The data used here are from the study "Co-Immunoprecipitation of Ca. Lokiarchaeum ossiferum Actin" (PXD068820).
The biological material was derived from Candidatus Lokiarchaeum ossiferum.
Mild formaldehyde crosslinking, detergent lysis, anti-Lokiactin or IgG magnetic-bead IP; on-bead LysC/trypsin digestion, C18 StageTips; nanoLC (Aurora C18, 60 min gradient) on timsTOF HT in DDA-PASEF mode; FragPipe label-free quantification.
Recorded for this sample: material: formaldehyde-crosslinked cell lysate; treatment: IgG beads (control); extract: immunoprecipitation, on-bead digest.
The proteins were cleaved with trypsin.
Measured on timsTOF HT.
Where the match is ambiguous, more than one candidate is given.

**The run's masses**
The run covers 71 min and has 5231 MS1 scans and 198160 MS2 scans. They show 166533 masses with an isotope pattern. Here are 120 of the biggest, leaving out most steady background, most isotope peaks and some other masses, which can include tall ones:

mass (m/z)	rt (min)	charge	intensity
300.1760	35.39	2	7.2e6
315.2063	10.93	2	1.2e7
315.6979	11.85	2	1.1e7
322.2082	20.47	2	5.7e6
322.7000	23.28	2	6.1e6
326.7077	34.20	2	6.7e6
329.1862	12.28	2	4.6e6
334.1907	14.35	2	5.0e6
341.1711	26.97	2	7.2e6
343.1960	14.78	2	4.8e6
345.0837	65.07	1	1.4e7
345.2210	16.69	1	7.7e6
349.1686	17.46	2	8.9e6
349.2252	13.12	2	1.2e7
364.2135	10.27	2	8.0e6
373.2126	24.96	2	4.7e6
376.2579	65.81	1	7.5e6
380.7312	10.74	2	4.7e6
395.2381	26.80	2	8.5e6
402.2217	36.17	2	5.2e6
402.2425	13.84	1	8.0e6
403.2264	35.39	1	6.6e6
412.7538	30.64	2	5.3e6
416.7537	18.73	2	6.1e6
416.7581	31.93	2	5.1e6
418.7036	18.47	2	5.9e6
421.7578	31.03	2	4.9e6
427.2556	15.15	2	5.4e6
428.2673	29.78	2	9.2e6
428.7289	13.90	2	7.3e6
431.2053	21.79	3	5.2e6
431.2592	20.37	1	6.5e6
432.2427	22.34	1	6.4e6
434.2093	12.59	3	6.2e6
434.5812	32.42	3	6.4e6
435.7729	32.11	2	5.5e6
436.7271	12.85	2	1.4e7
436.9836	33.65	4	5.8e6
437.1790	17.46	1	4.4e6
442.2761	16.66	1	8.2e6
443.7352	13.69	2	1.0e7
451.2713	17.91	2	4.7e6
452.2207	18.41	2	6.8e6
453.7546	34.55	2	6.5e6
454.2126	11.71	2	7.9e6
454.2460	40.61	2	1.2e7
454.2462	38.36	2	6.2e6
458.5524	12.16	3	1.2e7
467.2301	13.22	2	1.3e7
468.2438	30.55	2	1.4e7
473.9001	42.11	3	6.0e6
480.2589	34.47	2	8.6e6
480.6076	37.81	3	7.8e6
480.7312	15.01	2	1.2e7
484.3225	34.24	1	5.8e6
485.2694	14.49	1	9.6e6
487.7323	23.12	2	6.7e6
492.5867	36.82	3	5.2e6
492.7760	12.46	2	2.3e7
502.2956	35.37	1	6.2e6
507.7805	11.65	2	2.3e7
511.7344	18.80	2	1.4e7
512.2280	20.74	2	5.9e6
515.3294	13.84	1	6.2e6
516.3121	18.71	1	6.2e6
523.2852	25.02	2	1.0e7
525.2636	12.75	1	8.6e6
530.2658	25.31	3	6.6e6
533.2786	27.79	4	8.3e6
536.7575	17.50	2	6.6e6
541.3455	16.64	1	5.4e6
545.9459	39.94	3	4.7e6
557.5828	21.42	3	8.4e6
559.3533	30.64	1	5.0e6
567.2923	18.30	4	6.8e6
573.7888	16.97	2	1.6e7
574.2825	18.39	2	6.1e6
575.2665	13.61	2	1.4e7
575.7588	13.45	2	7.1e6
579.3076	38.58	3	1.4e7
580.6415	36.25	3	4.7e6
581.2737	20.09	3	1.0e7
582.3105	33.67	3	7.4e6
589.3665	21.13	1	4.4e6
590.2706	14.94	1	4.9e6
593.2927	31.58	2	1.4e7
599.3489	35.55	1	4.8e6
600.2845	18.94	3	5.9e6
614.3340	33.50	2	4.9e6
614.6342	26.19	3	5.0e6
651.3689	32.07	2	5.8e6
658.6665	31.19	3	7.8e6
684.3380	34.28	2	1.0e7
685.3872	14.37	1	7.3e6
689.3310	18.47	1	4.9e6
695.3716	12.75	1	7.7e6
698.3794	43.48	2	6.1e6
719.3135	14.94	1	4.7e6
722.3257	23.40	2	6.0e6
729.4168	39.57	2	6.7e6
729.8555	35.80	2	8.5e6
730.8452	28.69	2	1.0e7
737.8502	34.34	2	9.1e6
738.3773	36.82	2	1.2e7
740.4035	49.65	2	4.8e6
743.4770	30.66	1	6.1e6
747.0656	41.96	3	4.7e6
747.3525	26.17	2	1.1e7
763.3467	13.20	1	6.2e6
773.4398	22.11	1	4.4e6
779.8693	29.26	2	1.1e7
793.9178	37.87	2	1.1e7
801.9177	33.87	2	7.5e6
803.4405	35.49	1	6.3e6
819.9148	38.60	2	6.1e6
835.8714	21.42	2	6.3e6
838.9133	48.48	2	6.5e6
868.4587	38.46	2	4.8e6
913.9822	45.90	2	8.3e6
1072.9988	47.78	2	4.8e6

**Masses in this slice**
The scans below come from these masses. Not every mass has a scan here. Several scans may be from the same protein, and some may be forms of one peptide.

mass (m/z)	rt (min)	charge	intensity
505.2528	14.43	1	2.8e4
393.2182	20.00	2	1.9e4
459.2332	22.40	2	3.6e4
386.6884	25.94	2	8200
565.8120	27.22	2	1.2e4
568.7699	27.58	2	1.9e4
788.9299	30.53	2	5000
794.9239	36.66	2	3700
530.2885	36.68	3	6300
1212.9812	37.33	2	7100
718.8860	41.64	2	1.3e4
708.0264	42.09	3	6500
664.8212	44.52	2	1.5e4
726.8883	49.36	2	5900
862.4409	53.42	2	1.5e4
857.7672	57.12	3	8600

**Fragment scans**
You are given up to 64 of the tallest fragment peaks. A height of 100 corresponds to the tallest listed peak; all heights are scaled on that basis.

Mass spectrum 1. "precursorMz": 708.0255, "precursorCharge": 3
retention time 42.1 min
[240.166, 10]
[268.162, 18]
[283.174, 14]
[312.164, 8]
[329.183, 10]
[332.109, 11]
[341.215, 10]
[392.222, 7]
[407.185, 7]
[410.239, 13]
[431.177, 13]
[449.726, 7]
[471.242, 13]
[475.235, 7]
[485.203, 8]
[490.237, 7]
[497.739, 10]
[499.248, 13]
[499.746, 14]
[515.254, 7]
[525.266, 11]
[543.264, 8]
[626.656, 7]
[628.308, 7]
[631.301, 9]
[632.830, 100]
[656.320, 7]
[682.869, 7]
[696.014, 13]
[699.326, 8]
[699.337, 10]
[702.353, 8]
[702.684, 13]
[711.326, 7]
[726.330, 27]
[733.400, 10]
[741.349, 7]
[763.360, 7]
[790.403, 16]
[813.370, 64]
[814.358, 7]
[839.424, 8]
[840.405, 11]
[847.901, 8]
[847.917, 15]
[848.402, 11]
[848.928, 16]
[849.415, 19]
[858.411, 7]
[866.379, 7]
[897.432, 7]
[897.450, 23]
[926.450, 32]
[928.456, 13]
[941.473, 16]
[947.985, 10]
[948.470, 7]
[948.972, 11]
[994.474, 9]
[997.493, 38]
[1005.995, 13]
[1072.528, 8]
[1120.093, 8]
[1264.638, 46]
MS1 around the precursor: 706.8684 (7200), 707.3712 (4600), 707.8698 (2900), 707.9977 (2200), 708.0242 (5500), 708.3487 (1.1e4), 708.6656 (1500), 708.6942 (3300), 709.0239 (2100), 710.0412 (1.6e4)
Putative IDs:
- LNTVDTDVPGIALSGAC[Carbamidomethyl]HGPK - strong, 90%
Source protein: CoB--CoM heterodisulfide reductase iron-sulfur subunit A (NEF87_004621, A0ABY6HYB2)
Marked peaks: 632.83 -> y13^2, 813.37 -> y8, 1264.64 -> y13, 997.49 -> y10, 926.45 -> y9, 726.33 -> y7, 897.45 -> y18^2, 790.40 -> y16^2, 847.92 -> y17^2, 499.75 -> y10^2+i, 702.68 -> precursor-17^3+i, 499.25 -> y10^2, 410.24 -> b4-18, 431.18 -> int(VDTD), 332.11 -> int(DTD), 840.41 -> b8-18, 525.27 -> b5-18, 329.18 -> b3, 947.99 -> y19^2, 994.47 -> b10-18, 702.35 -> precursor-17^3, 407.19 -> y8^2, 741.35 -> b7-18, 858.41 -> b8, 490.24 -> y10-18^2

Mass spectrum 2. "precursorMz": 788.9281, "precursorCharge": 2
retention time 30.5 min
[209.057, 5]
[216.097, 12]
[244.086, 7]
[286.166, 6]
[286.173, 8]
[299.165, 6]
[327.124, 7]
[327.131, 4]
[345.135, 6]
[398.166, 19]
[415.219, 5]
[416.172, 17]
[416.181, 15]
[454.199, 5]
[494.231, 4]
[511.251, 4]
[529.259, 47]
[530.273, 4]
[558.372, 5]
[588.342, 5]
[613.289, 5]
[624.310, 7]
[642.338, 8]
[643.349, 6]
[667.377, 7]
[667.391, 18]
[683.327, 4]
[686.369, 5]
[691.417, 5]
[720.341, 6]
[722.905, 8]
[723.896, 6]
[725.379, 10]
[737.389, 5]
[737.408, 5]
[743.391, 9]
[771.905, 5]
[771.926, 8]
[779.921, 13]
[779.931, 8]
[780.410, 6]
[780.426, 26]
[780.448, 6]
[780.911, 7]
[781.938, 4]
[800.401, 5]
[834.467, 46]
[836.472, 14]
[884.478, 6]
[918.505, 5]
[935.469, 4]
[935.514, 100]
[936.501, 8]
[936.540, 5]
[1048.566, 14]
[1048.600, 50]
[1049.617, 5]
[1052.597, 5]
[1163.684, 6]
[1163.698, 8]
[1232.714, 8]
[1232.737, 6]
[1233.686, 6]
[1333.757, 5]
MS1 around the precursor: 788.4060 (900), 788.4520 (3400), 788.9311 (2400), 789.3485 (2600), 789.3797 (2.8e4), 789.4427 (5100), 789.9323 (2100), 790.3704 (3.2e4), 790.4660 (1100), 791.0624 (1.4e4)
Putative IDs:
- NETALITGSTSGIGKK - strong, 90%
Source protein: 3-phenylpropionate-dihydrodiol/cinnamic acid-dihydrodiol dehydrogenase (NEF87_003831, A0ABY6HVJ1)
Marked peaks: 935.51 -> y10, 1048.60 -> y11, 529.26 -> b5, 834.47 -> y9, 398.17 -> b4-18, 667.39 -> y14^2, 416.18 -> b4, 779.92 -> precursor-18^2, 216.10 -> a2, 725.38 -> b7-18, 743.39 -> b7, 286.17 -> int(TAL), 642.34 -> b6, 1232.71 -> y13, 722.91 -> y15-18^2, 780.91 -> precursor-17^2+i, 345.14 -> b3, 780.41 -> precursor-17^2, 415.22 -> int(ETAL), 918.51 -> y10-17, 800.40 -> b8, 1333.76 -> y14, 327.13 -> b3-18, 511.25 -> b5-18

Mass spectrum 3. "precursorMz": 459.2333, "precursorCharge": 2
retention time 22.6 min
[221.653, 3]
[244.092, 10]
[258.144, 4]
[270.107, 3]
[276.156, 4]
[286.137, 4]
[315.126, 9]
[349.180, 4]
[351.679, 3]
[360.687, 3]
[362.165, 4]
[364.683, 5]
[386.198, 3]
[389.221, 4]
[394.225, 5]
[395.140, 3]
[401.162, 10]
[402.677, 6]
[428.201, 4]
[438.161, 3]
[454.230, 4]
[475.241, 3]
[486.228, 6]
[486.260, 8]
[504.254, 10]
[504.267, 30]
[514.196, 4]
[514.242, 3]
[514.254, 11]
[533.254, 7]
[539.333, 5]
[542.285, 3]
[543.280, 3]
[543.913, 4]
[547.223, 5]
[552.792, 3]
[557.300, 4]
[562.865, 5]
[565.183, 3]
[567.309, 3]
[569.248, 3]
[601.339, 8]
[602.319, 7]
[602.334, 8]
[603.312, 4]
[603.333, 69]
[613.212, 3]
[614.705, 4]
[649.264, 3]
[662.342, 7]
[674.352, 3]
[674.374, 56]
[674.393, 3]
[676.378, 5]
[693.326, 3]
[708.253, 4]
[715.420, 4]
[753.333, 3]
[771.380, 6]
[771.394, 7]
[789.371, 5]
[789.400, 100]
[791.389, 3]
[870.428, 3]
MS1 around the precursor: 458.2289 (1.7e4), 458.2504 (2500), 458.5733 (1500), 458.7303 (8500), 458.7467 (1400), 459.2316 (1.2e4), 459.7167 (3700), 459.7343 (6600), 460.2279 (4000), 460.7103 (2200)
Putative IDs:
- GADAVDIEK - very strong, 99%
Source protein: Peptidase T (NEF87_000670, A0ABY6HLJ0)
Marked peaks: 789.40 -> y7, 603.33 -> y5, 674.37 -> y6, 504.27 -> y4, 244.09 -> b3, 315.13 -> b4, 486.26 -> y4-18, 771.39 -> y7-18, 276.16 -> y2, 258.14 -> y2-18, 753.33 -> b8-18, 386.20 -> y7-18^2

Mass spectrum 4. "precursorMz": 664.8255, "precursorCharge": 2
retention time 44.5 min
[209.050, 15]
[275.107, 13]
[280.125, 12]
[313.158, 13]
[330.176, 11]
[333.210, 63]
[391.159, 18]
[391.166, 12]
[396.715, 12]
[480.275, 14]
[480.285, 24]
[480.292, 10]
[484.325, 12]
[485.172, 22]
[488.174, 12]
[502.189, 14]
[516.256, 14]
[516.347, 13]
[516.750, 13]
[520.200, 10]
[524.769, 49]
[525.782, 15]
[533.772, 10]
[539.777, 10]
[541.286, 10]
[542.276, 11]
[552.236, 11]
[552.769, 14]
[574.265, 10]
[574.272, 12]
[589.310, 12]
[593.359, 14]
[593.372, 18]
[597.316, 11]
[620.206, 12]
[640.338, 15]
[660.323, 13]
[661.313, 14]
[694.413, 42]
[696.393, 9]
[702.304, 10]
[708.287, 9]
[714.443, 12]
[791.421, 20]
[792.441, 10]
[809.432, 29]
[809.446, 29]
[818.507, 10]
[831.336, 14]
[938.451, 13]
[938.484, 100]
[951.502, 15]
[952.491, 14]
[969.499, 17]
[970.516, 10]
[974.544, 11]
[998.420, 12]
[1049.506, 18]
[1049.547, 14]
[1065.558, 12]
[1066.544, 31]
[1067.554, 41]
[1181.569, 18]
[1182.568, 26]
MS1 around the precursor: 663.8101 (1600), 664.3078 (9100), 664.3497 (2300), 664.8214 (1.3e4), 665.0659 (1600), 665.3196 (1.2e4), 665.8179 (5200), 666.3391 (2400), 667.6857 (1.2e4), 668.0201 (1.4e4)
Putative IDs:
- FDQEDTLFSVK - very strong, 99%
Source protein: CoB--CoM heterodisulfide reductase iron-sulfur subunit A (NEF87_004621, A0ABY6HYB2)
Marked peaks: 938.48 -> y8, 333.21 -> y3, 524.77 -> y9-18^2, 694.41 -> y6, 1067.55 -> y9+i, 1066.54 -> y9, 809.45 -> y7, 1182.57 -> y10+i, 480.29 -> y4, 791.42 -> y7-18, 1049.51 -> y9-17, 391.16 -> b3, 593.37 -> y5, 1181.57 -> y10, 502.19 -> b4-18, 831.34 -> b7-18, 396.72 -> y7-17^2, 520.20 -> b4, 533.77 -> y9^2

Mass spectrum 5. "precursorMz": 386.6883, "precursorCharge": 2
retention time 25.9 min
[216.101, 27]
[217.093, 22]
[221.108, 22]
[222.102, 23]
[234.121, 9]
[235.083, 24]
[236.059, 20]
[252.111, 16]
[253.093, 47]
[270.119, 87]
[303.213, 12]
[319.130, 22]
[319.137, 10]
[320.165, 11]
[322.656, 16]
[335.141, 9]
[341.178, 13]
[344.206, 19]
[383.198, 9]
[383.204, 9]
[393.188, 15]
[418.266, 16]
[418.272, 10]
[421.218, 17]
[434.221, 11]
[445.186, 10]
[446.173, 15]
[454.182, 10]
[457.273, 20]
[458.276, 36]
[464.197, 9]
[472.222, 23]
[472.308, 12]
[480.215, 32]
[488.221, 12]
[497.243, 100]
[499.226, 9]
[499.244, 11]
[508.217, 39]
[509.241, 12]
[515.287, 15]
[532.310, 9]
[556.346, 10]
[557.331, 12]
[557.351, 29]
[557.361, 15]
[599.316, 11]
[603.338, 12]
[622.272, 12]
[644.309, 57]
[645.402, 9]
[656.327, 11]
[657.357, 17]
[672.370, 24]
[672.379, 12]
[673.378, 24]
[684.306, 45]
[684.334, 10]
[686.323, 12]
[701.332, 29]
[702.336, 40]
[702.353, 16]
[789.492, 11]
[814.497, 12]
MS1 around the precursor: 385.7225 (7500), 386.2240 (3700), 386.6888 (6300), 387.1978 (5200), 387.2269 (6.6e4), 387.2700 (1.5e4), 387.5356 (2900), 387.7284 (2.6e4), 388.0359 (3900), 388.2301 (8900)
Putative IDs:
- AGFNINH - very strong, 99%
Source protein: Aspartate kinase (NEF87_002441, A0ABY6HUB1)
Marked peaks: 497.24 -> y4, 270.12 -> y2, 644.31 -> y5, 253.09 -> y2-17, 684.31 -> y6-17, 480.22 -> y4-17, 701.33 -> y6, 322.66 -> y5^2, 319.14 -> int(GFN), 383.20 -> y3

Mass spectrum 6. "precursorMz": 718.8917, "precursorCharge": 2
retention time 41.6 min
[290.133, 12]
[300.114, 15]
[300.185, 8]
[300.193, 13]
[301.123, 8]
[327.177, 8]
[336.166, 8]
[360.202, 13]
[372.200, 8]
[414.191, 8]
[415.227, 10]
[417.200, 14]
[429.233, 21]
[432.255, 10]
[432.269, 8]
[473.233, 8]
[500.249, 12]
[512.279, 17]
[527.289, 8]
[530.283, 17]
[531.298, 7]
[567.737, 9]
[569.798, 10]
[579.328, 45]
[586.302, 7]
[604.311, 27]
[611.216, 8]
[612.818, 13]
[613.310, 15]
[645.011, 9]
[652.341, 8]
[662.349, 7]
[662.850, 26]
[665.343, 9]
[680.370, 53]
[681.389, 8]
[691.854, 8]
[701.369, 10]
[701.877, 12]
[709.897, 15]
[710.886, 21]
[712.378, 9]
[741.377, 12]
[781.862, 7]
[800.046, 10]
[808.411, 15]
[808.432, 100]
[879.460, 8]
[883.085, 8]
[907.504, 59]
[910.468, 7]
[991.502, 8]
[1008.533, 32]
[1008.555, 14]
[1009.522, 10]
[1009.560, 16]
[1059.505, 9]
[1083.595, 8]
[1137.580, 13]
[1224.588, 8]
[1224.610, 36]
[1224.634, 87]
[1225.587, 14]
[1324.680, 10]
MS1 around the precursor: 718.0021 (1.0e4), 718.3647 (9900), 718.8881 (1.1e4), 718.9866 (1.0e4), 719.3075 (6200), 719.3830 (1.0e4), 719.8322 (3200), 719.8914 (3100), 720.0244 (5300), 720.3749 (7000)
Putative IDs:
- IVSETVQTFGSLR - very strong, 99%
Source protein: 3-phenylpropionate-dihydrodiol/cinnamic acid-dihydrodiol dehydrogenase (NEF87_003831, A0ABY6HVJ1)
Marked peaks: 808.43 -> y7, 907.50 -> y8, 680.37 -> y6, 579.33 -> y5, 1224.61 -> y11, 604.31 -> y11-17^2, 429.23 -> b4, 530.28 -> b5, 512.28 -> b5-18, 1009.56 -> y9+i, 709.90 -> precursor-18^2, 417.20 -> int(VSET), 1008.56 -> y9, 1137.58 -> y10, 300.19 -> b3, 612.82 -> y11^2, 415.23 -> y4-17, 432.26 -> y4, 991.50 -> y9-17, 662.35 -> y12^2

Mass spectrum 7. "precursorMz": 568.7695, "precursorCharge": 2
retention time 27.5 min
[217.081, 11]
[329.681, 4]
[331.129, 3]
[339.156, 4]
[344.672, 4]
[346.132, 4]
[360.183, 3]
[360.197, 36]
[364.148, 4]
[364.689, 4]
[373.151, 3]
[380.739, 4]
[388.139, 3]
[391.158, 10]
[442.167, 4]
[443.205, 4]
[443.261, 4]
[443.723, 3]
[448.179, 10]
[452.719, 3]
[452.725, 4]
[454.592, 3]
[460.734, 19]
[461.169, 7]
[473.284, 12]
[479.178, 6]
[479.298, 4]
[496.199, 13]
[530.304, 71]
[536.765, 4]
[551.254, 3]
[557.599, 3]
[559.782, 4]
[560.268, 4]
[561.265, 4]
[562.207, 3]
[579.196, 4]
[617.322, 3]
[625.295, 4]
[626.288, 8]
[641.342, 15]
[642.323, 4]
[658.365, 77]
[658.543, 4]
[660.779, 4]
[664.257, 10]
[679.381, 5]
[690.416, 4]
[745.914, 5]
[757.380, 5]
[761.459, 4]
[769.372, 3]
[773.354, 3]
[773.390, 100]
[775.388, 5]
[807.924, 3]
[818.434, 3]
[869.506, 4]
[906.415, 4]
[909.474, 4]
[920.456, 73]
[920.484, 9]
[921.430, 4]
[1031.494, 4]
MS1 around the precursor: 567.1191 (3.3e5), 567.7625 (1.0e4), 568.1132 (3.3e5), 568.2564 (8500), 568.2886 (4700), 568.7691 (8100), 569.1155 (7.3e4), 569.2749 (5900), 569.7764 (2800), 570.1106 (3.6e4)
Putative IDs:
- SEFDQGLGQR - very strong, 99%
Source protein: CoB--CoM heterodisulfide reductase iron-sulfur subunit A (NEF87_004621, A0ABY6HYB2)
Marked peaks: 773.39 -> y7, 658.37 -> y6, 920.46 -> y8, 530.30 -> y5, 360.20 -> y3, 460.73 -> y8^2, 641.34 -> y6-17, 473.28 -> y4, 217.08 -> b2, 391.16 -> int(FDQ), 664.26 -> b6, 461.17 -> b4-18, 479.18 -> b4, 1031.49 -> y9-18, 329.68 -> y6^2, 364.15 -> b3

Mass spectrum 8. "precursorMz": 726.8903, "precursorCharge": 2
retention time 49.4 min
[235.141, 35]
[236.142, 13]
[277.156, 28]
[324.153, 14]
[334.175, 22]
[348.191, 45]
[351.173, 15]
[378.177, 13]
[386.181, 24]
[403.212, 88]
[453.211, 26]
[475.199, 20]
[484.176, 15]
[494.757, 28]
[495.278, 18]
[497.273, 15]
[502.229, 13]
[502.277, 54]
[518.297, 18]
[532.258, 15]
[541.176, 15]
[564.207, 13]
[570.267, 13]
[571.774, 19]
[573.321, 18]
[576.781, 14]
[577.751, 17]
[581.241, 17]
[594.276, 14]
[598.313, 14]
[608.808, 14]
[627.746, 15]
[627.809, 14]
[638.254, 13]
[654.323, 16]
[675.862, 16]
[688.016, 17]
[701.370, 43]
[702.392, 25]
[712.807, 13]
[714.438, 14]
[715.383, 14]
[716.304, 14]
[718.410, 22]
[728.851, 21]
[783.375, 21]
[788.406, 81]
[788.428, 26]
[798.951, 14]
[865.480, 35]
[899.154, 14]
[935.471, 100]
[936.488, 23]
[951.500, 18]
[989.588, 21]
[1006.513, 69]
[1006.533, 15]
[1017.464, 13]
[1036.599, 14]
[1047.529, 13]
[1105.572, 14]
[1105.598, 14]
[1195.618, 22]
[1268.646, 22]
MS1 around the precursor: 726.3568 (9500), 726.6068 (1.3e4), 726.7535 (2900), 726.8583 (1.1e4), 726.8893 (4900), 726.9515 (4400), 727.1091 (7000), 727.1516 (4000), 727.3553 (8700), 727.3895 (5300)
Putative IDs:
- AIYVAFSQAVPMR - very strong, 99%
Source protein: CoB--CoM heterodisulfide reductase iron-sulfur subunit A (NEF87_004621, A0ABY6HYB2)
Marked peaks: 935.47 -> y8, 403.21 -> y3, 788.41 -> y7, 1006.51 -> y9, 502.28 -> y4, 348.19 -> b3, 701.37 -> y6, 277.16 -> int(IY), 494.76 -> y9-18^2, 386.18 -> y3-17, 334.18 -> int(YVA), 1268.65 -> y11, 573.32 -> y5, 951.50 -> b9, 518.30 -> b5, 1105.57 -> y10

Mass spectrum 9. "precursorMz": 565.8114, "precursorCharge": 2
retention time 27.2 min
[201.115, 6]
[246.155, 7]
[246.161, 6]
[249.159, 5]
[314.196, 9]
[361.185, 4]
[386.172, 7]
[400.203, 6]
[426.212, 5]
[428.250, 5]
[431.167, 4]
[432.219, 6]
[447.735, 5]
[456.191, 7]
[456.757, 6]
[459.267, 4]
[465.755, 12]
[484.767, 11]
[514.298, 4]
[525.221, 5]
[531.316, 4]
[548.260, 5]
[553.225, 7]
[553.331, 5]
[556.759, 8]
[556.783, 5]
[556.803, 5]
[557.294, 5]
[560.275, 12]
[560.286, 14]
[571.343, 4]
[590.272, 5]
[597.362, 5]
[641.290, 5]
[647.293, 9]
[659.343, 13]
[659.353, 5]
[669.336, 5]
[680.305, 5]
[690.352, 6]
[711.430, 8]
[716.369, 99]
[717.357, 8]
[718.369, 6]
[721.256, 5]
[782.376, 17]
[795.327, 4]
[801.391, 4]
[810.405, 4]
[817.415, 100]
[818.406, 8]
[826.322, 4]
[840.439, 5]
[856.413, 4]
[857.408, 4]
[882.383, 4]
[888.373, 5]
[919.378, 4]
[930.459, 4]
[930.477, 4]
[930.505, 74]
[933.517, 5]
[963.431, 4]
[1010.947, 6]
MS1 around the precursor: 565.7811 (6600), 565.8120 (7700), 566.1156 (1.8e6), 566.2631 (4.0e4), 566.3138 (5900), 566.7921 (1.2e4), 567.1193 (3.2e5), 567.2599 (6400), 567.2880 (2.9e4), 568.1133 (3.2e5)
Putative IDs:
- TVITGVQADAR - very strong, 99%
Source protein: Transcription initiation factor IIB (NEF87_002283, A0ABY6HR68)
Marked peaks: 817.42 -> y8, 716.37 -> y7, 930.51 -> y9, 659.34 -> y6, 560.28 -> y5, 465.76 -> y9^2, 246.16 -> y2, 456.76 -> y9-18^2, 432.22 -> y4, 400.20 -> y8-18^2, 553.33 -> b6-18, 557.29 -> precursor-17^2, 556.80 -> precursor-18^2, 571.34 -> b6, 361.19 -> y3

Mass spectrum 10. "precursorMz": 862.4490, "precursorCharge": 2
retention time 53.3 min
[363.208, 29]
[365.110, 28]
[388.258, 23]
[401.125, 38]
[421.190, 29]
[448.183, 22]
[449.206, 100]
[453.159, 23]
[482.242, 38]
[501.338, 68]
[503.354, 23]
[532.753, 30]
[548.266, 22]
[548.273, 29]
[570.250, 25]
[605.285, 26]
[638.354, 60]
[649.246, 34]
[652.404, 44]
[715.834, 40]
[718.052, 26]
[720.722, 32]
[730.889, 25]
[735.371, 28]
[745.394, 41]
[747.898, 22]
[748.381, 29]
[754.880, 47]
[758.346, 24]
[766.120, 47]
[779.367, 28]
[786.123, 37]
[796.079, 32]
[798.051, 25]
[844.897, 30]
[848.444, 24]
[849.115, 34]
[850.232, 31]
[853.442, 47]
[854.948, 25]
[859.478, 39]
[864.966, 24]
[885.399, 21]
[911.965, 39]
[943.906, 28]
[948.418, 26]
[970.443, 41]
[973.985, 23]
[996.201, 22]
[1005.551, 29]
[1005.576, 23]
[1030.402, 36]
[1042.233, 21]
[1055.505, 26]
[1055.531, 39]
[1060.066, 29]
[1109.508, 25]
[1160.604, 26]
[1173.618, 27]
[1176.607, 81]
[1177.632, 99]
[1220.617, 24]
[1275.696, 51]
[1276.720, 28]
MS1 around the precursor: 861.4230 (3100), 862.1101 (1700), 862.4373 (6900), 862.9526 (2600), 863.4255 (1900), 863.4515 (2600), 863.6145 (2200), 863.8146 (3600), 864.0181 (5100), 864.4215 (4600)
Putative IDs:
- VEGYVGNFEVEILQK - very strong, 99%
Source protein: CoB--CoM heterodisulfide reductase iron-sulfur subunit A (NEF87_004621, A0ABY6HYB2)
Marked peaks: 449.21 -> b4, 1176.61 -> y10, 501.34 -> y4, 638.35 -> y11^2, 1275.70 -> y11, 853.44 -> precursor-18^2, 748.38 -> y13^2, 548.27 -> b5, 1005.55 -> y8, 605.29 -> b6, 388.26 -> y3, 448.18 -> int(GNFE)

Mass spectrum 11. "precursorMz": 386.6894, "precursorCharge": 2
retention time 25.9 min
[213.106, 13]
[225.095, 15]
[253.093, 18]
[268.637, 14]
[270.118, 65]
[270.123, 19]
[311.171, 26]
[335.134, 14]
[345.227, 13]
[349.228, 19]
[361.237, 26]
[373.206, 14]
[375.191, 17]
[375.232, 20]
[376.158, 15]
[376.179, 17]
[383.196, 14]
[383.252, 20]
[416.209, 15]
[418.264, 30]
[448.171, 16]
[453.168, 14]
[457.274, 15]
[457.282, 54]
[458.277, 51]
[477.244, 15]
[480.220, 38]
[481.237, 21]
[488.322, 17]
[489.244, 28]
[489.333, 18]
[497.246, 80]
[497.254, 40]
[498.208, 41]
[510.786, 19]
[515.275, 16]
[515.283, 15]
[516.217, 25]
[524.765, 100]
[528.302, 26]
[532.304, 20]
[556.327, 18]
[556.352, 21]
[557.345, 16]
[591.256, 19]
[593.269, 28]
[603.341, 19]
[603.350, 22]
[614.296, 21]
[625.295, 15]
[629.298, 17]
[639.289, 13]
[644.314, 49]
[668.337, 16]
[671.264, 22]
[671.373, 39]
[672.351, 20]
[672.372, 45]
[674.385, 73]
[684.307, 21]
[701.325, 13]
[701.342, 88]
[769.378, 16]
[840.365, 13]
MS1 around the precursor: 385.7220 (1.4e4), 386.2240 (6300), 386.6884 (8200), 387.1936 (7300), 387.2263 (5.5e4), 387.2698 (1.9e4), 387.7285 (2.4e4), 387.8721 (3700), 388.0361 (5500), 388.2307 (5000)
Same precursor as scan 5 and at about the same time. Recurring here: that scan's y2, y3, y4, y5 and y6.
Putative IDs:
- AGFNINH - very strong, 98%
Source protein: Aspartate kinase (NEF87_002441, A0ABY6HUB1)
Marked peaks: 701.34 -> y6, 497.25 -> y4, 270.12 -> y2, 644.31 -> y5, 480.22 -> y4-17, 489.24 -> int(FNIN), 684.31 -> y6-17, 253.09 -> y2-17, 383.20 -> y3

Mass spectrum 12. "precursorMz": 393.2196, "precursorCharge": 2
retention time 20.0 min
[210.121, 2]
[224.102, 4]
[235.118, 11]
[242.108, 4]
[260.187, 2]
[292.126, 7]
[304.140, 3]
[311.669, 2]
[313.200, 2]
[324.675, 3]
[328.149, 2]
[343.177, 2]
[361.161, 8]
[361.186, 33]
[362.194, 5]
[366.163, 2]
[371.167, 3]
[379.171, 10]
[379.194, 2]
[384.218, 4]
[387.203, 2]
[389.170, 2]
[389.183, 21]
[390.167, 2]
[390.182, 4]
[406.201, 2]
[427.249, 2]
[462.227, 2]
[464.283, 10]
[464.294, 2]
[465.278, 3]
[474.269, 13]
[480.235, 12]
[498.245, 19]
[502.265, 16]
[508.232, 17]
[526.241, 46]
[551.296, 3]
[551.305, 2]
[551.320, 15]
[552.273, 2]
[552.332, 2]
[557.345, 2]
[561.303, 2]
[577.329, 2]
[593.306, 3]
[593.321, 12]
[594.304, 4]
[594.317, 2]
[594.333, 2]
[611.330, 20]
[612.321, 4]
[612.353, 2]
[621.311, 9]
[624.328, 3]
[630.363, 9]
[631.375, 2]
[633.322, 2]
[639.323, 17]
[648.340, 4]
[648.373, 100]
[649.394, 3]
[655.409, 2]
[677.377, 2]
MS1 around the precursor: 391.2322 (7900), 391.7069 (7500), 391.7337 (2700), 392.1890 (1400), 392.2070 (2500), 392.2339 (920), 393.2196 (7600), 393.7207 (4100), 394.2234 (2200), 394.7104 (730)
Putative IDs:
- HPSGFLK - very strong, 99%
Source protein: CoB--CoM heterodisulfide reductase iron-sulfur subunit A (NEF87_004621, A0ABY6HYB2)
Marked peaks: 648.37 -> y6, 526.24 -> b5, 389.18 -> int(PSGF), 611.33 -> a6, 498.25 -> a5, 508.23 -> b5-18, 639.32 -> b6, 502.27 -> int(PSGFL), 551.32 -> y5, 235.12 -> b2, 379.17 -> b4, 464.28 -> y4, 630.36 -> y6-18, 621.31 -> b6-18, 361.16 -> b4-18, 292.13 -> int(SGF), 384.22 -> precursor-18^2, 304.14 -> b3-18

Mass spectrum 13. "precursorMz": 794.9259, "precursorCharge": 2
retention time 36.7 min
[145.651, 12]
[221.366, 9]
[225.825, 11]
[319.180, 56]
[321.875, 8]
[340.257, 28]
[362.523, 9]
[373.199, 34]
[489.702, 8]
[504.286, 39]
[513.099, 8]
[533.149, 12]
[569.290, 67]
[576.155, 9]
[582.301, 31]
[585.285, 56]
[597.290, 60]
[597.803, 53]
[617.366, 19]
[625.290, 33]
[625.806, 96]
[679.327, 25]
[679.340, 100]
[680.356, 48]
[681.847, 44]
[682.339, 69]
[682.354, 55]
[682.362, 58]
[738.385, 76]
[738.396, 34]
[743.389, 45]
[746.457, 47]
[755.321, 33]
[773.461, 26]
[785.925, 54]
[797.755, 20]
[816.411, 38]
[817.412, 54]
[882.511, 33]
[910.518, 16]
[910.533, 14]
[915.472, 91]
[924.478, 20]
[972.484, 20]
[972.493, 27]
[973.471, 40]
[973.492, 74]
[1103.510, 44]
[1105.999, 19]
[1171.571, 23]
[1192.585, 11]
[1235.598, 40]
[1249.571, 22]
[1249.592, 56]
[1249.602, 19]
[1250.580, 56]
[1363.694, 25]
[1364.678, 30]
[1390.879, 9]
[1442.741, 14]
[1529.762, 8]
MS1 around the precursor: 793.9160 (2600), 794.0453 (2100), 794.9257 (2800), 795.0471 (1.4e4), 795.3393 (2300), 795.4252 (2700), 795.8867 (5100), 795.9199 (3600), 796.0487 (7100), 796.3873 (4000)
Putative IDs:
- IIIGGYGVHPGSAYGK - very strong, 99%
Source protein: Peptidase T (NEF87_000670, A0ABY6HLJ0)
Marked peaks: 679.34 -> y7, 915.47 -> y9, 738.39 -> y15^2, 1249.59 -> y13, 682.35 -> y14^2+i, 785.93 -> precursor-18^2, 681.85 -> y14^2, 504.29 -> b10^2, 816.41 -> y8, 625.29 -> y13^2, 340.26 -> b3, 972.49 -> y10, 773.46 -> b8, 617.37 -> b6, 910.52 -> b9, 1442.74 -> b15, 1192.59 -> y12

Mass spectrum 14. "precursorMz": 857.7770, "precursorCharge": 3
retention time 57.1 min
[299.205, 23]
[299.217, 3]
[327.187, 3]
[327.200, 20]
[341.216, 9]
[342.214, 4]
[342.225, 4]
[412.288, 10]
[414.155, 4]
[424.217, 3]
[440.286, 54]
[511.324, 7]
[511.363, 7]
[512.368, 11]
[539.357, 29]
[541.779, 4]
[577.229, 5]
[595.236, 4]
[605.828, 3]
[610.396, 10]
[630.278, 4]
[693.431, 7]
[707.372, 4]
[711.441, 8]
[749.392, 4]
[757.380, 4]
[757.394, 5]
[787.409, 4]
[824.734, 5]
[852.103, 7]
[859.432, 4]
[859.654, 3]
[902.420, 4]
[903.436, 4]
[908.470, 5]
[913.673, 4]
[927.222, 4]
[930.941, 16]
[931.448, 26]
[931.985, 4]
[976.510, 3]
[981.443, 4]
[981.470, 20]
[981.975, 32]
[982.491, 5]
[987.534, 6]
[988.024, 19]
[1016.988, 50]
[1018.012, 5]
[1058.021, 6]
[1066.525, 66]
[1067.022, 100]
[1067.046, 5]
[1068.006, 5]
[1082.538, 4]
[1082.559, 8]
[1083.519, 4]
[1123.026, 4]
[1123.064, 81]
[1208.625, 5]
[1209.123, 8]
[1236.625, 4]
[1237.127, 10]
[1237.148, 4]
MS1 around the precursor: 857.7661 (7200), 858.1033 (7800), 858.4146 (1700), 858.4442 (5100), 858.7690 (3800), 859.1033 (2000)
Putative IDs:
- VGGIIVATGWDEYKPIDGYLGYGK - very strong, 99%
Source protein: CoB--CoM heterodisulfide reductase iron-sulfur subunit A (NEF87_004621, A0ABY6HYB2)
Marked peaks: 1067.02 -> y19^2+i, 1123.06 -> y20^2, 1066.53 -> y19^2, 440.29 -> b5, 1016.99 -> y18^2, 981.98 -> y17^2+i, 539.36 -> b6, 931.45 -> y16^2+i, 299.21 -> a4, 981.47 -> y17^2, 327.20 -> b4, 930.94 -> y16^2, 1237.13 -> y23^2+i, 610.40 -> b7, 341.22 -> int(GGII), 1082.56 -> y10, 711.44 -> b8, 693.43 -> b8-18, 511.36 -> a6, 852.10 -> precursor-17^3, 1058.02 -> y19-17^2, 1018.01 -> b19^2, 757.39 -> y7, 902.42 -> y15^2, 541.78 -> y10^2, 1236.63 -> y23^2, 424.22 -> y4, 605.83 -> y11^2

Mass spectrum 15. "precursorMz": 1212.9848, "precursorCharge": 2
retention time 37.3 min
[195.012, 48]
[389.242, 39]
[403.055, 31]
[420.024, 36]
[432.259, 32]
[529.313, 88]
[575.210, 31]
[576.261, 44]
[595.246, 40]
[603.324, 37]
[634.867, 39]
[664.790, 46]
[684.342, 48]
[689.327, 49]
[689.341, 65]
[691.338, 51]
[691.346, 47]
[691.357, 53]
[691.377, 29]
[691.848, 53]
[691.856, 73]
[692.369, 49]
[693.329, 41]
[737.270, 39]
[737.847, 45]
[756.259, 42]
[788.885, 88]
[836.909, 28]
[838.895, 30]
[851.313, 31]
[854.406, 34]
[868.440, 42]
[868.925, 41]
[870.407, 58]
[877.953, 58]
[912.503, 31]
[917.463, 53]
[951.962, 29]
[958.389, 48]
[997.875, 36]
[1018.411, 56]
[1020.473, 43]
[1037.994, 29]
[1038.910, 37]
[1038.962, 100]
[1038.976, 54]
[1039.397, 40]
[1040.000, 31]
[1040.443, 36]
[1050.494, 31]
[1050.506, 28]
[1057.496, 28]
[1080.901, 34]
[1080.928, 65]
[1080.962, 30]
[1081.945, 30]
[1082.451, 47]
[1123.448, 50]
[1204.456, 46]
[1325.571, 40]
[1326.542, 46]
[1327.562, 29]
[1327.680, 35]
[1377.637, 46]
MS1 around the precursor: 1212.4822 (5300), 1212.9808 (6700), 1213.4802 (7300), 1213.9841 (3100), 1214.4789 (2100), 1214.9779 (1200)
Putative IDs:
- YTNTDC[Carbamidomethyl]NGC[Carbamidomethyl]GAC[Carbamidomethyl]FDVC[Carbamidomethyl]PAVSR selected as M+1 - moderate, 70%
- YTNTDC[Carbamidomethyl]N[Deamidated]GC[Carbamidomethyl]GAC[Carbamidomethyl]FDVC[Carbamidomethyl]PAVSR - very weak, 10%
The extra dalton could be deamidation or an isotope peak.
Source protein: CoB--CoM heterodisulfide reductase iron-sulfur subunit A (NEF87_004621, A0ABY6HYB2), if the peptide is right
Marked peaks (best match): 529.31 -> y5, 689.34 -> y6, 595.25 -> b5, 737.27 -> b6-18, 432.26 -> y4, 851.31 -> b7-18, 1050.51 -> y9

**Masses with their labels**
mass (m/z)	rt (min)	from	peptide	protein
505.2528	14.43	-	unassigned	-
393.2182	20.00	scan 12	HPSGFLK	CoB--CoM heterodisulfide reductase iron-sulfur subunit A (A0ABY6HYB2)
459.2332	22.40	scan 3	GADAVDIEK	Peptidase T (A0ABY6HLJ0)
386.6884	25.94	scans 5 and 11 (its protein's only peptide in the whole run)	AGFNINH	Aspartate kinase (A0ABY6HUB1) (rests on one peptide)
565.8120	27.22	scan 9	TVITGVQADAR	Transcription initiation factor IIB (A0ABY6HR68)
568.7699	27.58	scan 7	SEFDQGLGQR	CoB--CoM heterodisulfide reductase iron-sulfur subunit A (A0ABY6HYB2)
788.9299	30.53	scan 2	NETALITGSTSGIGKK	3-phenylpropionate-dihydrodiol/cinnamic acid-dihydrodiol dehydrogenase (A0ABY6HVJ1)
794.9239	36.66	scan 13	IIIGGYGVHPGSAYGK	Peptidase T (A0ABY6HLJ0)
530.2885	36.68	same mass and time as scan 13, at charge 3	IIIGGYGVHPGSAYGK	Peptidase T (A0ABY6HLJ0)
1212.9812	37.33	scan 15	YTNTDC[Carbamidomethyl]NGC[Carbamidomethyl]GAC[Carbamidomethyl]FDVC[Carbamidomethyl]PAVSR selected as M+1 (uncertain)	CoB--CoM heterodisulfide reductase iron-sulfur subunit A (A0ABY6HYB2), if the peptide is right
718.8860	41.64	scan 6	IVSETVQTFGSLR	3-phenylpropionate-dihydrodiol/cinnamic acid-dihydrodiol dehydrogenase (A0ABY6HVJ1)
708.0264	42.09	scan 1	LNTVDTDVPGIALSGAC[Carbamidomethyl]HGPK	CoB--CoM heterodisulfide reductase iron-sulfur subunit A (A0ABY6HYB2)
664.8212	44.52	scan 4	FDQEDTLFSVK	CoB--CoM heterodisulfide reductase iron-sulfur subunit A (A0ABY6HYB2)
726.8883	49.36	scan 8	AIYVAFSQAVPMR	CoB--CoM heterodisulfide reductase iron-sulfur subunit A (A0ABY6HYB2)
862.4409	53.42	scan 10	VEGYVGNFEVEILQK	CoB--CoM heterodisulfide reductase iron-sulfur subunit A (A0ABY6HYB2)
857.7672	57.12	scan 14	VGGIIVATGWDEYKPIDGYLGYGK	CoB--CoM heterodisulfide reductase iron-sulfur subunit A (A0ABY6HYB2)

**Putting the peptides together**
- Scans 1, 4, 7, 8, 10, 12 and 14: 7 peptides of CoB--CoM heterodisulfide reductase iron-sulfur subunit A (NEF87_004621, A0ABY6HYB2). These scans cover residues 21-35, 59-68, 70-82, 107-141, 310-316 and 322-342 of its 454 residues. Scan 15 may belong here too.
- Scans 2 and 6: 2 peptides of 3-phenylpropionate-dihydrodiol/cinnamic acid-dihydrodiol dehydrogenase (NEF87_003831, A0ABY6HVJ1). These scans cover residues 3-18 and 71-83 of its 275 residues.
- Scans 3 and 13: 2 peptides of Peptidase T (NEF87_000670, A0ABY6HLJ0). These scans cover residues 184-192 and 221-236 of its 414 residues.